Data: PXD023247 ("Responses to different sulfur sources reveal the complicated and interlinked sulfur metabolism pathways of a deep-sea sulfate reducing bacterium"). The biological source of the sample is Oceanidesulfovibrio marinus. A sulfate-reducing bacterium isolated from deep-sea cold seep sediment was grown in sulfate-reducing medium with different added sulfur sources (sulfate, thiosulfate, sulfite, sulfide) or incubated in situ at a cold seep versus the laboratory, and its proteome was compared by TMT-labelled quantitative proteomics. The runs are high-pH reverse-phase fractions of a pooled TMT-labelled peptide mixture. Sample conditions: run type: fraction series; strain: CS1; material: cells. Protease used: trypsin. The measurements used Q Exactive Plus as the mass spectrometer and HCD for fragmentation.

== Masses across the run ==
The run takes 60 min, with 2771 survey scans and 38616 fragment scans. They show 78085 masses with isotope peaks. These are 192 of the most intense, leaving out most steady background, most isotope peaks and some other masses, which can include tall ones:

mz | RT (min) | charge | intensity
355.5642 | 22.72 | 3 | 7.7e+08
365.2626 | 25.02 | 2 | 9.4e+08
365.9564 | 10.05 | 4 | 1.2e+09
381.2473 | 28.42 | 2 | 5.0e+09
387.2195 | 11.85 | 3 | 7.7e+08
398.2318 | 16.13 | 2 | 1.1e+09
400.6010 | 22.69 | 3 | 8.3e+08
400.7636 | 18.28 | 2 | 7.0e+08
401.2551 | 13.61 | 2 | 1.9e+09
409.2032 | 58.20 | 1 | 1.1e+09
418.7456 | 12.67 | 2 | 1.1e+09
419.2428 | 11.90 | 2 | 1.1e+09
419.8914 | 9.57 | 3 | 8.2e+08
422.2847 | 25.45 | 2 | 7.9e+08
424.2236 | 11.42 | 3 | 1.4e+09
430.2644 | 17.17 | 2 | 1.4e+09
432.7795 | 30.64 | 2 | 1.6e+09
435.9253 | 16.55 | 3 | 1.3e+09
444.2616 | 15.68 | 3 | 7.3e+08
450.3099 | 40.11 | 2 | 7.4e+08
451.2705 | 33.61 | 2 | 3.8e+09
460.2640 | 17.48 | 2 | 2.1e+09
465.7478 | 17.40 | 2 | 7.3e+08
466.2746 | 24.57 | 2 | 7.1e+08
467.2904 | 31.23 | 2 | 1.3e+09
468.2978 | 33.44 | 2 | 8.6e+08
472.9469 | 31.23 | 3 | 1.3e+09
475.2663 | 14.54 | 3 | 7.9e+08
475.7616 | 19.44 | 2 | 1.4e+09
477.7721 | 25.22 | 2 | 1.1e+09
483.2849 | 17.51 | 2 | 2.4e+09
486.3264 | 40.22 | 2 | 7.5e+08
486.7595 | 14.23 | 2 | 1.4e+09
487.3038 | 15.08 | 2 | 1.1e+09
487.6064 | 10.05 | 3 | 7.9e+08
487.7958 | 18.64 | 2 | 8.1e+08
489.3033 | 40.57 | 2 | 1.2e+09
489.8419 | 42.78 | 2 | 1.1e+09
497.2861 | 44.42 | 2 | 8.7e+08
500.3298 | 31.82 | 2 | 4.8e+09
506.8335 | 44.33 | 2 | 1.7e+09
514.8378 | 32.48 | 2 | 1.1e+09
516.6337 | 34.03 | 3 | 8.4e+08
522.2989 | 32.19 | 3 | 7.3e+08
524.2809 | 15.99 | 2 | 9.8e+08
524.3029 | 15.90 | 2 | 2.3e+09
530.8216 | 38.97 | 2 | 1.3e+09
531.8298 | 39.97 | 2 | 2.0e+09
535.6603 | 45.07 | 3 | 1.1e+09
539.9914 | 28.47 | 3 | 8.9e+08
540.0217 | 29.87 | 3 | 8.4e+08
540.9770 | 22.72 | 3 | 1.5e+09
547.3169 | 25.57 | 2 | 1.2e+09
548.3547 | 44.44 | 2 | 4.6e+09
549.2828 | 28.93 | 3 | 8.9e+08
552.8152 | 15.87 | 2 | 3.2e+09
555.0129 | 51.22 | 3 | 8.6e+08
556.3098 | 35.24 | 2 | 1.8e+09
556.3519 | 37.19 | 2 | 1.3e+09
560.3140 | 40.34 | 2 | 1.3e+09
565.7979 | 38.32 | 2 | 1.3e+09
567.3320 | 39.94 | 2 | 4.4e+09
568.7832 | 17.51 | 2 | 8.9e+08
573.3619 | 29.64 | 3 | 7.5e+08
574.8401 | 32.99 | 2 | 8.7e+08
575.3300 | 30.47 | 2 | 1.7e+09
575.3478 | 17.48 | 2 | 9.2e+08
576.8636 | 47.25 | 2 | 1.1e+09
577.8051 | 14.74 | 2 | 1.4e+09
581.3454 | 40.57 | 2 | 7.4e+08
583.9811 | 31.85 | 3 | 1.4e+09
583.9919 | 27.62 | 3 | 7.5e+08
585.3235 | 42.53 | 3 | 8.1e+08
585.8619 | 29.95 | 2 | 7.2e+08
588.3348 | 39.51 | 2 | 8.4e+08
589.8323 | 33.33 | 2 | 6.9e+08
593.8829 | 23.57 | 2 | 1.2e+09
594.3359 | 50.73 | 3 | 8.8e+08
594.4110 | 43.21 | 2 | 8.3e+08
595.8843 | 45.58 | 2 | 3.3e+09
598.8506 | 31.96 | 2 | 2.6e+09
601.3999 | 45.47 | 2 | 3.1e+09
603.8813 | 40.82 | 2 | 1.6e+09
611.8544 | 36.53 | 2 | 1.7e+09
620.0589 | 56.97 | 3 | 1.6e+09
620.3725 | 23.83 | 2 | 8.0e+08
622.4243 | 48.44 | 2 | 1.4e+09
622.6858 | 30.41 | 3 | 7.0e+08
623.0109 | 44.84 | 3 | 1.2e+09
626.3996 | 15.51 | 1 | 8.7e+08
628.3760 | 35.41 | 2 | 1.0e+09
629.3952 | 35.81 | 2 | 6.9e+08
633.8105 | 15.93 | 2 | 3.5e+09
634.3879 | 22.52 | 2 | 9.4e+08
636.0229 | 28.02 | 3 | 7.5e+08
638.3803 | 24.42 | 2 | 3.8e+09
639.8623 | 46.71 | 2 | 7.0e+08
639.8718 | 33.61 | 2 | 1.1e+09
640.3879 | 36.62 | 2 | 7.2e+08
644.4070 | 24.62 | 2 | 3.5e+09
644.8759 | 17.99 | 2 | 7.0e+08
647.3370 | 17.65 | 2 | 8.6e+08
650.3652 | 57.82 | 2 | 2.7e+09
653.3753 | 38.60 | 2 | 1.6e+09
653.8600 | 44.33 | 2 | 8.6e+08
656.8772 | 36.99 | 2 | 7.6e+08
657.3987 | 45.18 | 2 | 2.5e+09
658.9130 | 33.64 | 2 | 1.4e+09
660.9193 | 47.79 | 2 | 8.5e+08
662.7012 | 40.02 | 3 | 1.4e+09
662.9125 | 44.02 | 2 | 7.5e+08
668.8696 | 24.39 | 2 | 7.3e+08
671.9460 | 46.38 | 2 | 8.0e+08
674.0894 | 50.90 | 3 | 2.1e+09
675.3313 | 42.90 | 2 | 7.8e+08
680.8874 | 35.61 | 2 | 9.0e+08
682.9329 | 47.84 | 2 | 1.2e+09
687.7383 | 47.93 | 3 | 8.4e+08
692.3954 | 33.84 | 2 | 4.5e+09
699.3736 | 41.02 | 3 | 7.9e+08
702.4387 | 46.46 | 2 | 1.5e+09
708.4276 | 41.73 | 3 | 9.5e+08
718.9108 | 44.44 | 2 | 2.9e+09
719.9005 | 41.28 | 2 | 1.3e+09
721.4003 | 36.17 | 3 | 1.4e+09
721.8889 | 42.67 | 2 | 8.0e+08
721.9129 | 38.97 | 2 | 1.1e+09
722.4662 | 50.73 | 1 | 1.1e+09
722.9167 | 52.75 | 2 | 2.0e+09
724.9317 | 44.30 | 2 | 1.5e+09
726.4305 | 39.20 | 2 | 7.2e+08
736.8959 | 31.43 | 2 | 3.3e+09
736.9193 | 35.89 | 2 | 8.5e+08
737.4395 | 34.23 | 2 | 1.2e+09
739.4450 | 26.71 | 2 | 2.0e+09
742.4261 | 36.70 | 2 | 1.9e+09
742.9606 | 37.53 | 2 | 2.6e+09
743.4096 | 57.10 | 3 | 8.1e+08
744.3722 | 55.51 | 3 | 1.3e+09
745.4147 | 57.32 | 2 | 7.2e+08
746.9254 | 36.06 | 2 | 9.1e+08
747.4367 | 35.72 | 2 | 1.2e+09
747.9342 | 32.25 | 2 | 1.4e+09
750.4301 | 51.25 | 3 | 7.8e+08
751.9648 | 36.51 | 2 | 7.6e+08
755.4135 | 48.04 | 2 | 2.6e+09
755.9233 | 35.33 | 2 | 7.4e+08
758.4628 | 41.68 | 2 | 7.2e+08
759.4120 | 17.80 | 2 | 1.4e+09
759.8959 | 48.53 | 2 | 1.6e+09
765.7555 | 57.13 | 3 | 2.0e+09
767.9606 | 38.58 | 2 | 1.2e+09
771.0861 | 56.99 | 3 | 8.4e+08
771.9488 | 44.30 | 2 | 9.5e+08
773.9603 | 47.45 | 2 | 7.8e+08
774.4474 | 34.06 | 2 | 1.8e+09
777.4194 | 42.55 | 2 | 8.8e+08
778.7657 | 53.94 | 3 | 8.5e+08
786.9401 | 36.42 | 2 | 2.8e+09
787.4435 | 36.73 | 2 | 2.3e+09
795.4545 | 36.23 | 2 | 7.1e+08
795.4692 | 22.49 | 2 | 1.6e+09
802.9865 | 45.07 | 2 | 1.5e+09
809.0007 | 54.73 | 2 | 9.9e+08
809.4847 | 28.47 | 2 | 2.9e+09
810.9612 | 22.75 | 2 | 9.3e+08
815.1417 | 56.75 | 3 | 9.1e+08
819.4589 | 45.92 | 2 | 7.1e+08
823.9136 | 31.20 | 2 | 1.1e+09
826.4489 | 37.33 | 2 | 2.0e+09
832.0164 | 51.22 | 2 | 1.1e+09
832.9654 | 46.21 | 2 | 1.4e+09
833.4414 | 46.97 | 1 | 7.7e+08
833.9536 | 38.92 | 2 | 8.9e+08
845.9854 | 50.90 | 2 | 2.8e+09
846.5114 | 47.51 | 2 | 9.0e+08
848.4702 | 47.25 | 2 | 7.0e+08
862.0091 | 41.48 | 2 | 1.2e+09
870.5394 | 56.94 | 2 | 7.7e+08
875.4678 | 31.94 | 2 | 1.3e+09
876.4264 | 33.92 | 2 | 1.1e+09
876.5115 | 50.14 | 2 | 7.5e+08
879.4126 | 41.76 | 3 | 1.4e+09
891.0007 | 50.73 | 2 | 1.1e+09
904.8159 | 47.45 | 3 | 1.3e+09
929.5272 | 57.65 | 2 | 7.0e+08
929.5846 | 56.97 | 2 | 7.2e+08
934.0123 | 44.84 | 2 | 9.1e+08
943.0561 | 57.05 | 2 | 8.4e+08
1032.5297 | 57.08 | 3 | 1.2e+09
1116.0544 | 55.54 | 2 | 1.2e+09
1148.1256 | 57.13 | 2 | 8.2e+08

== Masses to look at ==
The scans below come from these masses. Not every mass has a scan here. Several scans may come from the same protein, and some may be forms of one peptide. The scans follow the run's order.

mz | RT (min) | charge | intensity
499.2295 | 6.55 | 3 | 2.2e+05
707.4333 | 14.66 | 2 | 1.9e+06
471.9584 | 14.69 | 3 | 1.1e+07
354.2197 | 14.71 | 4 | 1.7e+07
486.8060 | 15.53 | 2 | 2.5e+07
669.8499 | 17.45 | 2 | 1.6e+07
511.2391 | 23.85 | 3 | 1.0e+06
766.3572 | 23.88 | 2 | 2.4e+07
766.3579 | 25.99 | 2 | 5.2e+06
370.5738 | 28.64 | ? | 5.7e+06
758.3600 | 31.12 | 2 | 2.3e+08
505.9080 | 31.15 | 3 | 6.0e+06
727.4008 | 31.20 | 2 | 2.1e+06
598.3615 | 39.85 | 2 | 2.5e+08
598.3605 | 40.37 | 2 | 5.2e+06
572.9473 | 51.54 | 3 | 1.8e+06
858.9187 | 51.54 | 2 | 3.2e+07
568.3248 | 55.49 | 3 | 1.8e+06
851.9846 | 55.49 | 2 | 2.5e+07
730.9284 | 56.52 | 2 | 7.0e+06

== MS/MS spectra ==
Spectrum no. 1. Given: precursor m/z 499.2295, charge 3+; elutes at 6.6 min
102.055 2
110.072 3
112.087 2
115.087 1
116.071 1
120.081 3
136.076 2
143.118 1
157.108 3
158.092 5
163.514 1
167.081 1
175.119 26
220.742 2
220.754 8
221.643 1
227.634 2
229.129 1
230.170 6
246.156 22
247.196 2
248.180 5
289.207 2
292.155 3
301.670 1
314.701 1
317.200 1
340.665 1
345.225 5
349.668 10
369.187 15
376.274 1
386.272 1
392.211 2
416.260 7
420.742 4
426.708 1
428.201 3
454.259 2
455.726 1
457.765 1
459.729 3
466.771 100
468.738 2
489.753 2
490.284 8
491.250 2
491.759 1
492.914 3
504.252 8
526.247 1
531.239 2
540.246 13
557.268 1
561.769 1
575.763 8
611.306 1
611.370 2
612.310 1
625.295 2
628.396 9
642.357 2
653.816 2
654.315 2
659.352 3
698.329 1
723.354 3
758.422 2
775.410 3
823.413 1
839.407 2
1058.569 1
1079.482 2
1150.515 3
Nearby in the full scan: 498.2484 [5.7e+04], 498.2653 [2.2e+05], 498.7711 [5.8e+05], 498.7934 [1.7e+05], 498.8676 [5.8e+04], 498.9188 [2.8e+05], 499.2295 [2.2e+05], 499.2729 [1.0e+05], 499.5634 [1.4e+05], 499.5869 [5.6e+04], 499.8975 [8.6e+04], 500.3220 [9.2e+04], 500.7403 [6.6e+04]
Assignments: 102.055 = imm. E, 110.072 = imm. H, 112.087 = imm. R-17, 157.108 = y(1)-18, 158.092 = y(1)-17, 175.119 = y(1), 227.634 = b(2)^2, 230.170 = intact tag, 289.207 = a(1), 292.155 = b(3)^2, 317.200 = b(1), 340.665 = b(4)-18^2, 349.668 = b(4)^2, 454.259 = b(2), 698.329 = b(4)
Potential peptides:
- [TMT6plex]-SHEDIESM[Oxidation]M[Oxidation]R	0.95
Protein: Acetyl-coenzyme A synthetase (acs, A0ABX6NI47)

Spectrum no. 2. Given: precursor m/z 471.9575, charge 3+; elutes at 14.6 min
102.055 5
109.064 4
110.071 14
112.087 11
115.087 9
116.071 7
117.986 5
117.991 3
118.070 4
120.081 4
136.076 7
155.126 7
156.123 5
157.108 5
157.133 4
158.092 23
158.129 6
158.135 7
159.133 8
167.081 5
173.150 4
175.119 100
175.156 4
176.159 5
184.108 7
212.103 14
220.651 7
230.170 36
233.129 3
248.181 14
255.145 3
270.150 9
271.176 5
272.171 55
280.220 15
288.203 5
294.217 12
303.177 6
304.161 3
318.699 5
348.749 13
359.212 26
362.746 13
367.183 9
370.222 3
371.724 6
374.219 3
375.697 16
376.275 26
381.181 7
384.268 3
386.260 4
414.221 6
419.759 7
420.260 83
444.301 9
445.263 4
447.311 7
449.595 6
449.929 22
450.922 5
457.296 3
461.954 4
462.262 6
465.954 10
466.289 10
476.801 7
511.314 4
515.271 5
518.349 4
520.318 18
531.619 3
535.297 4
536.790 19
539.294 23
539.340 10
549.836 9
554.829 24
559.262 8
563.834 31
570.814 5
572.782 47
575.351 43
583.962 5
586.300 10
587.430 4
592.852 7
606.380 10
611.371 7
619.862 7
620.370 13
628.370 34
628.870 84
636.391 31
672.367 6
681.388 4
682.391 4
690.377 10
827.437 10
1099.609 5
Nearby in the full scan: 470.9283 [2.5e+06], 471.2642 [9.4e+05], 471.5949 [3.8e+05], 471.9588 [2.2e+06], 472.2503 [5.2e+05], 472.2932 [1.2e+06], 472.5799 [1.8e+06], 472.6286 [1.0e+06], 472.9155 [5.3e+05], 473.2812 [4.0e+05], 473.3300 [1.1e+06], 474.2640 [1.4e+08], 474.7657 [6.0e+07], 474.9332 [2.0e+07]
Assignments: 110.071 = imm. H, 112.087 = imm. R-17, 157.108 = y(1)-18, 158.092 = y(1)-17, 175.119 = y(1), 230.170 = intact tag, 271.176 = y(2)-17, 288.203 = y(2), 294.217 = b(1)^2, 362.746 = b(2)^2, 414.221 = y(7)^2, 420.260 = b(3)^2, 462.262 = y(4), 465.954 = parent-18^3, 466.289 = parent-18^3 isotope, 476.801 = b(4)^2, 511.314 = b(5)-18^2, 520.318 = b(5)^2, 554.829 = b(6)-18^2, 563.834 = b(6)^2, 575.351 = y(5), 587.430 = b(1), 611.371 = b(7)-18^2, 620.370 = b(7)^2, 672.367 = y(6)-18, 690.377 = y(6), 827.437 = y(7)
Potential peptides:
- [TMT6plex]-K[TMT6plex]HDLSSLR	0.99
Protein: Acetyl-coenzyme A synthetase (acs, A0ABX6NI47)

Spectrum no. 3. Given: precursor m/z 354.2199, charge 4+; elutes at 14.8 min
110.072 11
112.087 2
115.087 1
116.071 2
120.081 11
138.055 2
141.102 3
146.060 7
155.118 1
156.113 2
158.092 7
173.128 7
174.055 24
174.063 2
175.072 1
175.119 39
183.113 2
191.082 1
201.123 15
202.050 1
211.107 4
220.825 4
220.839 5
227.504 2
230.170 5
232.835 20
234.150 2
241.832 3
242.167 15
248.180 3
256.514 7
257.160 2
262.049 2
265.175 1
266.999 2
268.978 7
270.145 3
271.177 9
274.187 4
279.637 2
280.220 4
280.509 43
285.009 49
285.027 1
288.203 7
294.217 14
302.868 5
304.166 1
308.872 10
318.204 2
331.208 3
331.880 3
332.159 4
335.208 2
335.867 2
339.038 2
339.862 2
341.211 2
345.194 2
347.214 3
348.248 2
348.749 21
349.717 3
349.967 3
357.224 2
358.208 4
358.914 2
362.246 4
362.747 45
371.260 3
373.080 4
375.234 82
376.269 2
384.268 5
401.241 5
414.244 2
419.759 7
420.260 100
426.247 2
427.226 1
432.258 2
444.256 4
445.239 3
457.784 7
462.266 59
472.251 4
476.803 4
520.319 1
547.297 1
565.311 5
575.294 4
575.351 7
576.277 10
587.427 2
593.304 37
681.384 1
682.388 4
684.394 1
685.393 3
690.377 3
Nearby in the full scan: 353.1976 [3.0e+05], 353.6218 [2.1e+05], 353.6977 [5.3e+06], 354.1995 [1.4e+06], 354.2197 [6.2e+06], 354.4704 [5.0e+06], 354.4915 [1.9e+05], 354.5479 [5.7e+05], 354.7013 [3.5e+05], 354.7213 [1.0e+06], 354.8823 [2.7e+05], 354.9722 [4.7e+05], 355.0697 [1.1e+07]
Same neutral mass as scan 2, in a different charge state and at about the same time. The peaks in common include scan 2's b(3)^2, b(4)^2, b(5)^2, y(1), y(2), y(4), y(5) and y(6).
Assignments: 110.072 = imm. H, 112.087 = imm. R-17, 158.092 = y(1)-17, 173.128 = internal-LS-28, 175.072 = internal-SS, 175.119 = y(1), 183.113 = internal-LS-18, 201.123 = internal-LS, 230.170 = intact tag, 242.167 = b(2)^3, 271.177 = y(2)-17, 280.509 = b(3)^3, 288.203 = y(2), 294.217 = b(1)^2, 318.204 = b(4)^3, 347.214 = b(5)^3, 349.717 = parent-18^4, 349.967 = parent-17^4, 357.224 = y(3)-18, 358.208 = y(3)-17, 362.747 = b(2)^2, 375.234 = y(3), 401.241 = internal-LSSL, 420.260 = b(3)^2, 444.256 = y(4)-18, 445.239 = y(4)-17, 462.266 = y(4), 476.803 = b(4)^2, 520.319 = b(5)^2, 575.351 = y(5), 587.427 = b(1), 690.377 = y(6)
Potential peptides:
- [TMT6plex]-K[TMT6plex]HDLSSLR	0.99
Protein: Acetyl-coenzyme A synthetase (acs, A0ABX6NI47)

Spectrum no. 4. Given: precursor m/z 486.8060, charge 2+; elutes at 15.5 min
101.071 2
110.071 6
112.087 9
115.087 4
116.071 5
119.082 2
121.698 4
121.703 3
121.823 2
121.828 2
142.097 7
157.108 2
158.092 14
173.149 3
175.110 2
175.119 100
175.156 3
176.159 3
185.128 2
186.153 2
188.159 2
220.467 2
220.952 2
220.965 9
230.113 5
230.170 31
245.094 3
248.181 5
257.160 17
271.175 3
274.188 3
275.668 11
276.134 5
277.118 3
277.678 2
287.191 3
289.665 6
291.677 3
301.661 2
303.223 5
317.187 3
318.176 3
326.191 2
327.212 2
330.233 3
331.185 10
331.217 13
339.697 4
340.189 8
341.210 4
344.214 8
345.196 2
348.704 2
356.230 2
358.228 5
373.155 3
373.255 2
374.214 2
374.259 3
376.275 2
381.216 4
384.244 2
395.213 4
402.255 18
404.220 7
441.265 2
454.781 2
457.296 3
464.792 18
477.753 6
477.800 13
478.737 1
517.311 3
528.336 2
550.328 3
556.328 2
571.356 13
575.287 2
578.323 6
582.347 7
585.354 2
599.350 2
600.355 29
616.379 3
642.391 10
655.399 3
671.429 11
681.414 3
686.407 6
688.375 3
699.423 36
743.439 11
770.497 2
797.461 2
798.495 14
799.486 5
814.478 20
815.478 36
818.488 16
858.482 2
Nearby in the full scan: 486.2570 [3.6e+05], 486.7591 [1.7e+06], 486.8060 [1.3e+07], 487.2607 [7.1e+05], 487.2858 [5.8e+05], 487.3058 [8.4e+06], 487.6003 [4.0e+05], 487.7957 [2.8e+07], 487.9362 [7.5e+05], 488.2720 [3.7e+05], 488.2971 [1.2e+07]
Assignments: 112.087 = imm. R-17, 157.108 = y(1)-18, 158.092 = y(1)-17, 175.119 = y(1), 230.170 = intact tag, 257.160 = y(2)-17, 274.188 = y(2), 303.223 = a(1), 331.217 = b(1), 356.230 = y(3)-17, 373.255 = y(3), 374.259 = a(2), 384.244 = b(2)-18, 402.255 = b(2), 477.800 = parent-18^2, 571.356 = y(5), 582.347 = b(4)-18, 600.355 = b(4), 642.391 = y(6), 671.429 = a(5), 681.414 = b(5)-18, 699.423 = b(5), 770.497 = a(6), 798.495 = b(6)
Potential peptides:
- [TMT6plex]-TAPTVVR	0.90
Protein: Acetyl-coenzyme A synthetase (acs, A0ABX6NI47)

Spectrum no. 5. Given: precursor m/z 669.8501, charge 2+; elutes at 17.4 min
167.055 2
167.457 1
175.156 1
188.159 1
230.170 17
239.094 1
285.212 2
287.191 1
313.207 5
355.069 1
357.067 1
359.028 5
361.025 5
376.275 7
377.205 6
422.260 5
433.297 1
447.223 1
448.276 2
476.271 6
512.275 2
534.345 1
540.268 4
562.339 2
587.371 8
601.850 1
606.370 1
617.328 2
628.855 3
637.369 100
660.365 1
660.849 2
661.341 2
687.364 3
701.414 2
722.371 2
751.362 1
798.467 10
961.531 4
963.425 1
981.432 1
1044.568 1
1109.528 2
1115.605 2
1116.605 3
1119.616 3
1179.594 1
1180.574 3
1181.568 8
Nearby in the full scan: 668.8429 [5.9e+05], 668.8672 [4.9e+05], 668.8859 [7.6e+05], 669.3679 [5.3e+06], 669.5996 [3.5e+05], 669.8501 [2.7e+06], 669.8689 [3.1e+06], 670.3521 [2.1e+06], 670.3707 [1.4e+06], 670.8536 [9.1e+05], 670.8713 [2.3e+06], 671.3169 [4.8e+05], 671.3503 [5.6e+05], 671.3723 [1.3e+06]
Assignments: 230.170 = intact tag, 287.191 = b(1), 376.275 = y(1), 447.223 = b(2), 562.339 = y(3), 617.328 = b(4), 660.849 = parent-18^2, 661.341 = parent-17^2, 722.371 = y(4), 963.425 = b(7)
Potential peptides:
- [TMT6plex]-GC[Carbamidomethyl]GLC[Carbamidomethyl]GEK[TMT6plex]	0.90
Protein: Flavodoxin family protein (DQK91_20205, A0A6P1ZBE6)

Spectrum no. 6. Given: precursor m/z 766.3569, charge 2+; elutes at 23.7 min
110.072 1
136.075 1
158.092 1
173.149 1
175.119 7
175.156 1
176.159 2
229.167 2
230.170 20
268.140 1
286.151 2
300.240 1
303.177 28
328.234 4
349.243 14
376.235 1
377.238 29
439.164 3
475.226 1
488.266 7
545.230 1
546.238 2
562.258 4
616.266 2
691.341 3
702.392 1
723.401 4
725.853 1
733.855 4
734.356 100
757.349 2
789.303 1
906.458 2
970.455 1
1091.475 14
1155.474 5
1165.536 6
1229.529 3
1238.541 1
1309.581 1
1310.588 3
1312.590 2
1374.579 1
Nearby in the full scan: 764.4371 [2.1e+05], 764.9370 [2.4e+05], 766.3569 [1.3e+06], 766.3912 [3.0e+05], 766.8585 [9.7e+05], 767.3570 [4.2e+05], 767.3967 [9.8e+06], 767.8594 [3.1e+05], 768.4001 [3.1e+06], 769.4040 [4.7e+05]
Assignments: 136.075 = imm. Y, 158.092 = y(1)-17, 175.119 = y(1), 230.170 = intact tag, 286.151 = y(3)-17, 303.177 = y(3), 349.243 = a(1), 377.238 = b(1), 475.226 = y(5), 545.230 = y(6)-17, 562.258 = y(6), 734.356 = parent-64^2, 757.349 = parent-18^2, 906.458 = b(6)-64, 970.455 = b(6), 1091.475 = y(11)-64, 1155.474 = y(11), 1165.536 = b(9)-64, 1229.529 = b(9)
Potential peptides:
- [TMT6plex]-FPGM[Oxidation]YESGDGAR	0.90
Protein: Acetyl-coenzyme A synthetase (acs, A0ABX6NI47)

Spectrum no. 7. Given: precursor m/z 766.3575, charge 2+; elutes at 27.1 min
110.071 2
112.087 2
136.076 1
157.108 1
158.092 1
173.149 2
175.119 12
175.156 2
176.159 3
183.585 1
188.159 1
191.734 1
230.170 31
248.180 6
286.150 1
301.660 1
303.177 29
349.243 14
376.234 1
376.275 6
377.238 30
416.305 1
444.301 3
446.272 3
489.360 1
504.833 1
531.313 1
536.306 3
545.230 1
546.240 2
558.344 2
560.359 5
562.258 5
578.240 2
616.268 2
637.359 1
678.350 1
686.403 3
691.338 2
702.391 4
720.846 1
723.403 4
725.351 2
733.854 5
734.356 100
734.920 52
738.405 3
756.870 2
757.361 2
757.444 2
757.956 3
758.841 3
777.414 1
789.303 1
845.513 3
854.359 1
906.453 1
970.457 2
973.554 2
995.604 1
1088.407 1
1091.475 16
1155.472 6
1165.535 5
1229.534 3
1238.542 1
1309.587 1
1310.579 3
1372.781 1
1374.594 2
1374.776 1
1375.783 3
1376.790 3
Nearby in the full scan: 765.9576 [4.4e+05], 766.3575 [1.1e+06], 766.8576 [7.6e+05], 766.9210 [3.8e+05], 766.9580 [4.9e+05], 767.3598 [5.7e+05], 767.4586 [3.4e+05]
Same precursor as scan 6, but 3 min later. Recurring here: scan 6's b(1), b(6), b(9), y(1), y(3), y(6) and y(11).
Assignments: 112.087 = imm. R-17, 136.076 = imm. Y, 157.108 = y(1)-18, 158.092 = y(1)-17, 175.119 = y(1), 230.170 = intact tag, 286.150 = y(3)-17, 303.177 = y(3), 349.243 = a(1), 377.238 = b(1), 531.313 = b(3), 545.230 = y(6)-17, 546.240 = y(11)-64^2, 562.258 = y(6), 578.240 = y(11)^2, 678.350 = b(4), 734.356 = parent-64^2, 777.414 = b(5)-64, 854.359 = y(8), 906.453 = b(6)-64, 970.457 = b(6), 1091.475 = y(11)-64, 1155.472 = y(11), 1165.535 = b(9)-64, 1229.534 = b(9)
Potential peptides:
- [TMT6plex]-FPGM[Oxidation]YESGDGAR	0.99
Protein: Acetyl-coenzyme A synthetase (acs, A0ABX6NI47)

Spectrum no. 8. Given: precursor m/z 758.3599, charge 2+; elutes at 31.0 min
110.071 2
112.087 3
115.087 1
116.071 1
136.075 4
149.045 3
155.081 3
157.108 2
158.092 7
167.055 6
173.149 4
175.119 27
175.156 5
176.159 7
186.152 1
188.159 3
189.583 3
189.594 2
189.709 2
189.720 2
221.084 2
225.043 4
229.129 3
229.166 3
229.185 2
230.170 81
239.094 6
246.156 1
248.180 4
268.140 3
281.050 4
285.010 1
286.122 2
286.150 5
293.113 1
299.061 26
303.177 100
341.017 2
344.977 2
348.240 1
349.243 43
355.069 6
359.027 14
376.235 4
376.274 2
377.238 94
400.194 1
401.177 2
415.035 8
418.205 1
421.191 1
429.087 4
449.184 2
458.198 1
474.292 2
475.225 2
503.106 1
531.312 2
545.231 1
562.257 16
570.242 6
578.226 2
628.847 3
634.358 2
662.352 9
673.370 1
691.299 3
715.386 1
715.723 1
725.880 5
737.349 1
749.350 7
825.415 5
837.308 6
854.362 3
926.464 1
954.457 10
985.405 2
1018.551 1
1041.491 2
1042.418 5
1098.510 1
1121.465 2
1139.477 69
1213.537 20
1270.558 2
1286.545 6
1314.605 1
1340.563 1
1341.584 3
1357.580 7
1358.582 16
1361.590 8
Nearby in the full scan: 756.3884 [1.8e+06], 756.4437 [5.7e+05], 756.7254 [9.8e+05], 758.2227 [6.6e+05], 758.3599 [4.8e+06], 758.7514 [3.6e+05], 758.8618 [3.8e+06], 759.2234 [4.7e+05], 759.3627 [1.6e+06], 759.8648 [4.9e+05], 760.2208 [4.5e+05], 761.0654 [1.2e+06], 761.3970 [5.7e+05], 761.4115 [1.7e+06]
Against scan 6, this peptide measures about 15.99 Da lighter. Shared peaks include scan 6's b(1), y(1), y(3), y(5) and y(6). Moved by the same mass: that scan's b(6) to 954.457, b(9) to 1213.537, y(11) to 1139.477.
Assignments: 112.087 = imm. R-17, 136.075 = imm. Y, 155.081 = internal-PG, 157.108 = y(1)-18, 158.092 = y(1)-17, 175.119 = y(1), 229.129 = y(2)-17, 230.170 = intact tag, 246.156 = y(2), 286.122 = internal-PGM, 286.150 = y(3)-17, 293.113 = internal-YE, 303.177 = y(3), 349.243 = a(1), 377.238 = b(1), 400.194 = y(4)-18, 401.177 = y(4)-17, 418.205 = y(4), 449.184 = internal-PGMY, 458.198 = y(5)-17, 474.292 = b(2), 475.225 = y(5), 531.312 = b(3), 545.231 = y(6)-17, 562.257 = y(6), 570.242 = y(11)^2, 578.226 = internal-PGMYE, 634.358 = a(4), 662.352 = b(4), 691.299 = y(7), 749.350 = parent-18^2, 825.415 = b(5), 854.362 = y(8), 926.464 = a(6), 954.457 = b(6), 985.405 = y(9), 1041.491 = b(7), 1042.418 = y(10), 1098.510 = b(8), 1121.465 = y(11)-18, 1139.477 = y(11), 1213.537 = b(9), 1270.558 = b(10), 1341.584 = b(11)
Potential peptides:
- [TMT6plex]-FPGMYESGDGAR	0.99
Protein: Acetyl-coenzyme A synthetase (acs, A0ABX6NI47)

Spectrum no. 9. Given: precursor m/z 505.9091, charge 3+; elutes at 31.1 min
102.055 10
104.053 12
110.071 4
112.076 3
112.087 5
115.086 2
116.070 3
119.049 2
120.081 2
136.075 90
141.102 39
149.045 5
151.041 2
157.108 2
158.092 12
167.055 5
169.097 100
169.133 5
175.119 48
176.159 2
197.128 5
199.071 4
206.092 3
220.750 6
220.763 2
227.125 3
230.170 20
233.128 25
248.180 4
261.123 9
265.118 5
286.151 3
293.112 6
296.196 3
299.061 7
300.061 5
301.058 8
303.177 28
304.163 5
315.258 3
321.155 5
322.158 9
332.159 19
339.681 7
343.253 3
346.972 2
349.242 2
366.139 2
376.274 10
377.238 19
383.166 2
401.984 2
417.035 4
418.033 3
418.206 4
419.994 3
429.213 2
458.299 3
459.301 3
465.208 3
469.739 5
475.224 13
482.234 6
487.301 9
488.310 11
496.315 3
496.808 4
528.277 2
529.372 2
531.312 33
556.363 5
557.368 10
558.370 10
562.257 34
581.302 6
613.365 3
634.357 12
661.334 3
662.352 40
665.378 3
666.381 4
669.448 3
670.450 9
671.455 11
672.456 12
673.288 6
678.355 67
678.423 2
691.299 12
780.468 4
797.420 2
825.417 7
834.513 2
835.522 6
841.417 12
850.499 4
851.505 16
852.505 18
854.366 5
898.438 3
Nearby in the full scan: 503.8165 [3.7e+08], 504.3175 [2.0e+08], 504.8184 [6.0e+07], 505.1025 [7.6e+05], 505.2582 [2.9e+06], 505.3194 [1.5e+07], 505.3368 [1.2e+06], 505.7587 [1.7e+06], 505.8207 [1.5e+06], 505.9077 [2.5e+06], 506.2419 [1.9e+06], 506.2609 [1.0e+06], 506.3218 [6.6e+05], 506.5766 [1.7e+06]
Same neutral mass as scan 8, in a different charge state and at about the same time. Recurring here: scan 8's b(5), y(1), y(3), y(4), y(5), y(6), y(7) and y(8).
Assignments: 102.055 = imm. E, 104.053 = imm. M, 112.087 = imm. R-17, 120.081 = imm. F, 136.075 = imm. Y, 157.108 = y(1)-18, 158.092 = y(1)-17, 175.119 = y(1), 230.170 = intact tag, 286.151 = y(3)-17, 303.177 = y(3), 349.242 = a(1), 377.238 = b(1), 418.206 = y(4), 475.224 = y(5), 531.312 = b(3), 562.257 = y(6), 634.357 = a(4), 662.352 = b(4), 673.288 = y(7)-18, 691.299 = y(7), 797.420 = a(5), 825.417 = b(5), 854.366 = y(8)
Potential peptides:
- [TMT6plex]-FPGMYESGDGAR	0.99
Protein: Acetyl-coenzyme A synthetase (acs, A0ABX6NI47)

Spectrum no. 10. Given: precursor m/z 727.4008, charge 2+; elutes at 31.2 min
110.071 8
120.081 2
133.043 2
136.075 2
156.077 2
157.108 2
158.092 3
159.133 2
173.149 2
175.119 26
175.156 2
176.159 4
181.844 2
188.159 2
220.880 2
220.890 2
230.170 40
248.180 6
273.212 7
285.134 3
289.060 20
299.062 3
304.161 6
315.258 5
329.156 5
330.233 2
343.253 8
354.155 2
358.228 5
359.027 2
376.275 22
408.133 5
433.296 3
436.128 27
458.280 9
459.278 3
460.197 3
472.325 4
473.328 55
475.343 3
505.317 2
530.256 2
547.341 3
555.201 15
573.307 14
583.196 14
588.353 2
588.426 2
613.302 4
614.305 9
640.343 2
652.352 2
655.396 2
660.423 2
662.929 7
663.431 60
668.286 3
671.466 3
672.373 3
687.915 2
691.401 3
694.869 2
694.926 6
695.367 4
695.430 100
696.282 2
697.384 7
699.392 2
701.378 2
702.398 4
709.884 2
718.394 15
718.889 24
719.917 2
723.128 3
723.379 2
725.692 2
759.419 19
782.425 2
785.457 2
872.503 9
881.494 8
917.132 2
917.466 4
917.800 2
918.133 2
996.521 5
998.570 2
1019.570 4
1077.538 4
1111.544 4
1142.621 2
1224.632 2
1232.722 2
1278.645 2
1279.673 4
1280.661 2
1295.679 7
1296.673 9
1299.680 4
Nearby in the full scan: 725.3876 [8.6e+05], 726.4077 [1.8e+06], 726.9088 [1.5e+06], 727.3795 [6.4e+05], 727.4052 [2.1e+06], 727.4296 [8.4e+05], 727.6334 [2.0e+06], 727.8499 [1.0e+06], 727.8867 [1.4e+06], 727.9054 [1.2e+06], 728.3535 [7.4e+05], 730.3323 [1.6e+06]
Assignments: 110.071 = imm. H, 157.108 = y(1)-18, 158.092 = y(1)-17, 175.119 = y(1), 230.170 = intact tag, 315.258 = a(1), 343.253 = b(1), 458.280 = b(2), 573.307 = b(3), 640.343 = b(10)^2, 672.373 = b(4), 718.394 = parent-18^2, 718.889 = parent-17^2, 782.425 = y(7), 785.457 = b(5), 881.494 = y(8), 996.521 = y(9), 998.570 = b(7), 1111.544 = y(10), 1142.621 = b(9), 1279.673 = b(10)
Potential peptides:
- [TMT6plex]-LDDVINVSGHR	0.99
Protein: Acetyl-coenzyme A synthetase (acs, A0ABX6NI47)

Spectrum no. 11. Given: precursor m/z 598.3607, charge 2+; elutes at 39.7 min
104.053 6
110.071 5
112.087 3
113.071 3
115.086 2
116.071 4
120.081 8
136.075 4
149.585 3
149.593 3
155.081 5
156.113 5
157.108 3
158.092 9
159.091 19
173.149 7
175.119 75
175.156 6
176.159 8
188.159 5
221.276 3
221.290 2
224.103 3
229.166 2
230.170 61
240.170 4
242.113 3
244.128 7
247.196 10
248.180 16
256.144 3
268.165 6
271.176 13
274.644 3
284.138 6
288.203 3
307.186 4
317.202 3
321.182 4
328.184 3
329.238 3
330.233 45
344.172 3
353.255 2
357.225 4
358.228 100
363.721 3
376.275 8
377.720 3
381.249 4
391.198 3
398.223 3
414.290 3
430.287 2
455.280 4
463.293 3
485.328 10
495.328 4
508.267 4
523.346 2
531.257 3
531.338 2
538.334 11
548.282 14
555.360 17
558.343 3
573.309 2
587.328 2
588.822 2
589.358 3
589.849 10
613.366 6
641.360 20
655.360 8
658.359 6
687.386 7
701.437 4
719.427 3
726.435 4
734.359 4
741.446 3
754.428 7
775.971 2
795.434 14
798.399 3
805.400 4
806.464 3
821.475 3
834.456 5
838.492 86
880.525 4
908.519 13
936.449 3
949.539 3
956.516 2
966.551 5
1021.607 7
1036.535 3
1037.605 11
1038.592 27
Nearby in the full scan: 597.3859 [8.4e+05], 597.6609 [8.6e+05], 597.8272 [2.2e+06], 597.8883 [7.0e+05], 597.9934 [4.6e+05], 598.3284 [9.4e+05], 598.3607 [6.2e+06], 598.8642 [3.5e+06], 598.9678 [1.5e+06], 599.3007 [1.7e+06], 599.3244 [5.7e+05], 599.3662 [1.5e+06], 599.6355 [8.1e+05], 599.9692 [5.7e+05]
Assignments: 112.087 = imm. R-17, 155.081 = internal-PG, 157.108 = y(1)-18, 158.092 = y(1)-17, 159.091 = imm. W, 175.119 = y(1), 230.170 = intact tag, 256.144 = internal-PW-28, 268.165 = internal-PGI, 271.176 = y(2)-17, 284.138 = internal-PW, 288.203 = y(2), 330.233 = a(1), 358.228 = b(1), 381.249 = internal-PGIL, 455.280 = b(2), 538.334 = y(5)-17, 555.360 = y(5), 589.358 = parent-18^2, 589.849 = parent-17^2, 613.366 = a(3), 641.360 = b(3), 741.446 = y(6), 795.434 = b(5), 838.492 = y(7), 880.525 = a(6), 908.519 = b(6), 1021.607 = b(7)
Potential peptides:
- [TMT6plex]-QPWPGILR	0.98
Protein: Acetyl-coenzyme A synthetase (acs, A0ABX6NI47)
Probable second peptide in the scan: [TMT6plex]-SLQEFWR (2+), giving 430.287 = b(2), 508.267 = y(3), 558.343 = b(3), 687.386 = b(4), 834.456 = b(5)

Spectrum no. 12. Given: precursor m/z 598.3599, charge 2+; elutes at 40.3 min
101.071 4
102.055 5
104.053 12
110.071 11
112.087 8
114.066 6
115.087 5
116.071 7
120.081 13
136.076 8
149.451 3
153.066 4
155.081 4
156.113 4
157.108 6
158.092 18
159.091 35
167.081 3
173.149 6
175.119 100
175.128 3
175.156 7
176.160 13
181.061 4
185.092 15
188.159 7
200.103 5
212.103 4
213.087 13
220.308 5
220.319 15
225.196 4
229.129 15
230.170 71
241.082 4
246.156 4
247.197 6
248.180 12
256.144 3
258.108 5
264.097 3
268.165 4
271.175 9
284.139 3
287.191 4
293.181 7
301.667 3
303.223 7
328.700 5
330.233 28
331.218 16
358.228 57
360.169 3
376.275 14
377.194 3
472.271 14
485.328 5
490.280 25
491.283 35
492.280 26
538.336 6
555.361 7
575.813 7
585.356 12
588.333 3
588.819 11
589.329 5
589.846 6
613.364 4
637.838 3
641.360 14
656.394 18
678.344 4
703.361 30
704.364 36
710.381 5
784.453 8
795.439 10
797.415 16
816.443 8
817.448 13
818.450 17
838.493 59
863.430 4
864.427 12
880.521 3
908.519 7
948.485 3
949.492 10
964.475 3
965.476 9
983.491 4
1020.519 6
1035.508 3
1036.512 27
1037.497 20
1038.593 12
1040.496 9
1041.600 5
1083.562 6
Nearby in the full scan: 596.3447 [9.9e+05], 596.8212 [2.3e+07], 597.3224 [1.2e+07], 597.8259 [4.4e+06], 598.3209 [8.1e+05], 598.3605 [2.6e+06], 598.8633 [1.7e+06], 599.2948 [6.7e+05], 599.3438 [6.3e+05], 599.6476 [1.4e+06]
Same precursor as scan 11. Shared peaks include that scan's b(1), b(3), b(5), b(6), y(1), y(5) and y(7).
Assignments: 101.071 = imm. Q, 112.087 = imm. R-17, 157.108 = y(1)-18, 158.092 = y(1)-17, 159.091 = imm. W, 175.119 = y(1), 230.170 = intact tag, 268.165 = internal-PGI, 271.175 = y(2)-17, 330.233 = a(1), 358.228 = b(1), 538.336 = y(5)-17, 555.361 = y(5), 589.846 = parent-17^2, 613.364 = a(3), 641.360 = b(3), 795.439 = b(5), 838.493 = y(7), 880.521 = a(6), 908.519 = b(6)
Potential peptides:
- [TMT6plex]-QPWPGILR	0.95
Protein: Acetyl-coenzyme A synthetase (acs, A0ABX6NI47)
Probable second peptide in the scan: [TMT6plex]-TWADLMAR (2+), giving 246.156 = y(2), 377.194 = y(3), 490.280 = y(4), 588.333 = b(3), 703.361 = b(4), 816.443 = b(5)

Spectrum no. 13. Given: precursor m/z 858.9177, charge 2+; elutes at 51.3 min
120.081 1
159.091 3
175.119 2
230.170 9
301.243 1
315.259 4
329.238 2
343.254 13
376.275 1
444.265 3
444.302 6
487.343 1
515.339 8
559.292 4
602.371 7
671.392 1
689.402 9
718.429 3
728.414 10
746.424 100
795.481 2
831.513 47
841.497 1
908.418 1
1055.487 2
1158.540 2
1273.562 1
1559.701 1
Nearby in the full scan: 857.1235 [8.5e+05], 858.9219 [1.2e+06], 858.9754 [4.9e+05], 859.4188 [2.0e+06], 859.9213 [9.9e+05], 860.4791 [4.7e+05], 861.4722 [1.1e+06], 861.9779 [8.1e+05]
Assignments: 120.081 = imm. F, 159.091 = imm. W, 175.119 = y(1), 230.170 = intact tag, 301.243 = a(1), 329.238 = b(1), 444.265 = b(2), 559.292 = b(3), 908.418 = b(6), 1055.487 = b(7), 1158.540 = y(9), 1273.562 = y(10)
Potential peptides:
- [TMT6plex]-VDDEGYFWIMGR	0.90
Protein: Acetyl-coenzyme A synthetase (acs, A0ABX6NI47)

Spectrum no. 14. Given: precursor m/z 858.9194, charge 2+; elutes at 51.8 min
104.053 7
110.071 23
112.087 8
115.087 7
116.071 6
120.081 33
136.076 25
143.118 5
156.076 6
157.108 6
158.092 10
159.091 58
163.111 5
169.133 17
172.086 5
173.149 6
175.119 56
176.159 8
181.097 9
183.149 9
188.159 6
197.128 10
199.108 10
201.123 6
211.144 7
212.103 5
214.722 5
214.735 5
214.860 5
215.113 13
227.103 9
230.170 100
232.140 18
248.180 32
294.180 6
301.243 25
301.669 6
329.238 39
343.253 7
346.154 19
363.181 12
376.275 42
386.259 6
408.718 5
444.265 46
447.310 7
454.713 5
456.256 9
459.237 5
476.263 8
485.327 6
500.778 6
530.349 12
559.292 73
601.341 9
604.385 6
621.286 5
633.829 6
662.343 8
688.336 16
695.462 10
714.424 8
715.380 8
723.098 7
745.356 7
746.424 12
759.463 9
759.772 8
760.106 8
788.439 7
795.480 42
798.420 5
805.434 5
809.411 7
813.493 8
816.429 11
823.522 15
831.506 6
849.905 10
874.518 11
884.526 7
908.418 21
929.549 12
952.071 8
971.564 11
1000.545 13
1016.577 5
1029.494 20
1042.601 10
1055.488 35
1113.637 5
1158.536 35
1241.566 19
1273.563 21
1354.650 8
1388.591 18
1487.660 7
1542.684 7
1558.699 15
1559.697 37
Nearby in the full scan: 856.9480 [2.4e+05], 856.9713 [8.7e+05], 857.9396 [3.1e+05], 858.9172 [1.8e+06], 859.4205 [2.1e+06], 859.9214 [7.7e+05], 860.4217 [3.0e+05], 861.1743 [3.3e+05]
The same precursor as scan 13. The peaks in common include that scan's b(1), b(2), b(3), b(6), b(7), y(1), y(9) and y(10).
Assignments: 104.053 = imm. M, 112.087 = imm. R-17, 120.081 = imm. F, 136.076 = imm. Y, 157.108 = y(1)-18, 158.092 = y(1)-17, 159.091 = imm. W, 175.119 = y(1), 215.113 = y(2)-17, 230.170 = intact tag, 232.140 = y(2), 301.243 = a(1), 329.238 = b(1), 346.154 = y(3)-17, 363.181 = y(3), 444.265 = b(2), 459.237 = y(4)-17, 476.263 = y(4), 559.292 = b(3), 662.343 = y(5), 688.336 = b(4), 745.356 = b(5), 809.411 = y(6), 849.905 = parent-18^2, 908.418 = b(6), 1029.494 = y(8), 1055.488 = b(7), 1158.536 = y(9), 1241.566 = b(8), 1273.563 = y(10), 1354.650 = b(9), 1388.591 = y(11)
Potential peptides:
- [TMT6plex]-VDDEGYFWIMGR	0.99
Protein: Acetyl-coenzyme A synthetase (acs, A0ABX6NI47)

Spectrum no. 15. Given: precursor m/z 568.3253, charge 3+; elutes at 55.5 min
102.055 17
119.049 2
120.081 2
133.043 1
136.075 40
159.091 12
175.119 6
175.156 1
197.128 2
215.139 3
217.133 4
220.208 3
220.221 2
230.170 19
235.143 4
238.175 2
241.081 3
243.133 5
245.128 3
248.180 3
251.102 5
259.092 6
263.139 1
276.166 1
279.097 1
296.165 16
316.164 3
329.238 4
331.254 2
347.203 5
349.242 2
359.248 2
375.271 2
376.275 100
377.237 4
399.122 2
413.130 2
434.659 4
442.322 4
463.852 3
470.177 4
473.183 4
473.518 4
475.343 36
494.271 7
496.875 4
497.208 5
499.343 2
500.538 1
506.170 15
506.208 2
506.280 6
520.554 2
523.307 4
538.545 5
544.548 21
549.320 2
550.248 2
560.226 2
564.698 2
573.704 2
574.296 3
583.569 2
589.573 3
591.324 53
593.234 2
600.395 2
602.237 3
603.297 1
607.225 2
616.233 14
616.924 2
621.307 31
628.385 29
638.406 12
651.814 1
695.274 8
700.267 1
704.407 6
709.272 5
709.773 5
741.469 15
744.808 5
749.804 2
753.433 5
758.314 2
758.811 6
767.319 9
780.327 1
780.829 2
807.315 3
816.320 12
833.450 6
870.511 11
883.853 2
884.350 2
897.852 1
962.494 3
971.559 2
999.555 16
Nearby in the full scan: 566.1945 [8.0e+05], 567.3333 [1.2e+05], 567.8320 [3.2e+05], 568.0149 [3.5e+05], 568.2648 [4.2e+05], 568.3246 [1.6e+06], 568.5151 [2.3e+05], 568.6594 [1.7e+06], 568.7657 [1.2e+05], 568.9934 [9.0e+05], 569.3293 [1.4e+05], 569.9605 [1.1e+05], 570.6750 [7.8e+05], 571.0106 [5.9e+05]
Assignments: 102.055 = imm. E, 120.081 = imm. F, 175.119 = y(1), 230.170 = intact tag, 276.166 = y(2), 296.165 = y(5)^2, 316.164 = internal-PFA, 329.238 = b(1), 347.203 = y(3), 442.322 = b(2), 494.271 = y(4), 499.343 = b(3), 574.296 = y(5)-17, 591.324 = y(5), 600.395 = a(4), 628.385 = b(4), 704.407 = y(6), 741.469 = b(5), 833.450 = y(7), 870.511 = b(6), 962.494 = y(8), 971.559 = a(7), 999.555 = b(7)
Potential peptides:
- [TMT6plex]-VLGELEELPFATR	0.99
Protein: Isoprenyl transferase (DQK91_00345, A0A6P1ZPG1)

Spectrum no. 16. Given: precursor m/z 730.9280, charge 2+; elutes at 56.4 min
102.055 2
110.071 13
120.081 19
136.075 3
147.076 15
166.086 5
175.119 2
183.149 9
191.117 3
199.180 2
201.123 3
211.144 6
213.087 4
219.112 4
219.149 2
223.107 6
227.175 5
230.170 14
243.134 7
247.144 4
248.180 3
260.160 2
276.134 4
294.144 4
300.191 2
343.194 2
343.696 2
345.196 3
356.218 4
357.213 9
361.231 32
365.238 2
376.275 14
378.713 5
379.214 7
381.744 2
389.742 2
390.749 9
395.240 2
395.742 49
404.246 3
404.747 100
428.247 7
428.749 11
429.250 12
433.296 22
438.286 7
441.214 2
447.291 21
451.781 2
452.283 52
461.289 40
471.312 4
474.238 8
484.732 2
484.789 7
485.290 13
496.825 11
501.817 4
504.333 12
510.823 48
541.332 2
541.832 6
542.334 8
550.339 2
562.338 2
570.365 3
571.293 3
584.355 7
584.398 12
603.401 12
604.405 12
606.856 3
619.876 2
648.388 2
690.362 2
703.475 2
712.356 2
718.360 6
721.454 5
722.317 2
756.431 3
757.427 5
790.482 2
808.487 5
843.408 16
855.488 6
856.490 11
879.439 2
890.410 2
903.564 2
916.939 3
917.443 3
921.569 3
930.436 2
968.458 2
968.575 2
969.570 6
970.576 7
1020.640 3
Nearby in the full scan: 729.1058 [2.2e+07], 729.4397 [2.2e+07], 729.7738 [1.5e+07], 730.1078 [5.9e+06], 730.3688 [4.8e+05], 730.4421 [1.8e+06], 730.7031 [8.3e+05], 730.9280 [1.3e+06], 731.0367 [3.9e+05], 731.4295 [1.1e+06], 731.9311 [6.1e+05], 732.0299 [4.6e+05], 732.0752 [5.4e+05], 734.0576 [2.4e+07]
Assignments: 110.071 = imm. H, 120.081 = imm. F, 166.086 = y(1), 191.117 = internal-FA-28, 201.123 = internal-SI, 219.112 = internal-FA, 219.149 = internal-VF-28, 223.107 = y(2), 230.170 = intact tag, 247.144 = internal-VF, 276.134 = y(3)-18, 294.144 = y(3), 300.191 = internal-SIV, 395.742 = b(6)-18^2, 404.747 = b(6)^2, 441.214 = y(4), 452.283 = b(7)-18^2, 461.289 = b(7)^2, 471.312 = b(3), 501.817 = b(8)-18^2, 510.823 = b(8)^2, 584.355 = b(9)^2, 584.398 = b(4), 619.876 = b(10)^2, 648.388 = b(11)^2, 721.454 = b(5), 790.482 = b(6)-18, 808.487 = b(6), 903.564 = b(7)-18, 921.569 = b(7), 1020.640 = b(8)
Potential peptides:
- [TMT6plex]-IGAIHSIVFAGF	0.99
Protein: Acetyl-coenzyme A synthetase (acs, A0ABX6NI47)

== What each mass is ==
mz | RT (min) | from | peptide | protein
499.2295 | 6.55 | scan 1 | [TMT6plex]-SHEDIESM[Oxidation]M[Oxidation]R | acs
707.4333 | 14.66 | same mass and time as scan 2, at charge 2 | [TMT6plex]-K[TMT6plex]HDLSSLR | acs
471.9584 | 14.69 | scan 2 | [TMT6plex]-K[TMT6plex]HDLSSLR | acs
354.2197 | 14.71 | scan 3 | [TMT6plex]-K[TMT6plex]HDLSSLR | acs
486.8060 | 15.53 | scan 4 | [TMT6plex]-TAPTVVR | acs
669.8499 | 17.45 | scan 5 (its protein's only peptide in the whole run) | [TMT6plex]-GC[Carbamidomethyl]GLC[Carbamidomethyl]GEK[TMT6plex] | Flavodoxin family protein (A0A6P1ZBE6) (rests on one peptide)
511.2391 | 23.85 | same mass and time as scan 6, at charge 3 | [TMT6plex]-FPGM[Oxidation]YESGDGAR | acs
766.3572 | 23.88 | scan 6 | [TMT6plex]-FPGM[Oxidation]YESGDGAR | acs
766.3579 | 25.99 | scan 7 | [TMT6plex]-FPGM[Oxidation]YESGDGAR | acs
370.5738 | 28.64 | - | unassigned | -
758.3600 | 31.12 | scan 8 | [TMT6plex]-FPGMYESGDGAR | acs
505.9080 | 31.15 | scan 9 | [TMT6plex]-FPGMYESGDGAR | acs
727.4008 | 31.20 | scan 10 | [TMT6plex]-LDDVINVSGHR | acs
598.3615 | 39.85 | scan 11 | [TMT6plex]-QPWPGILR | acs
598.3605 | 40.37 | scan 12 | [TMT6plex]-QPWPGILR | acs
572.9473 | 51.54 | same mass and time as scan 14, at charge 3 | [TMT6plex]-VDDEGYFWIMGR | acs
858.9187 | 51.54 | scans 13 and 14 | [TMT6plex]-VDDEGYFWIMGR | acs
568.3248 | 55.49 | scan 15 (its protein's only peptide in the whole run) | [TMT6plex]-VLGELEELPFATR | Isoprenyl transferase (A0A6P1ZPG1) (rests on one peptide)
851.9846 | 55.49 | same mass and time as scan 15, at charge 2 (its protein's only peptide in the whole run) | [TMT6plex]-VLGELEELPFATR | Isoprenyl transferase (A0A6P1ZPG1) (rests on one peptide)
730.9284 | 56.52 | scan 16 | [TMT6plex]-IGAIHSIVFAGF | acs

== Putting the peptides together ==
- Scans 1, 2, 3, 4, 6, 7, 8, 9, 10, 11, 12, 13, 14 and 16: 8 peptides of Acetyl-coenzyme A synthetase (acs, A0ABX6NI47). These scans cover residues 2-11, 165-176, 366-372, 384-391, 478-485 and 502-536 of its 663 residues.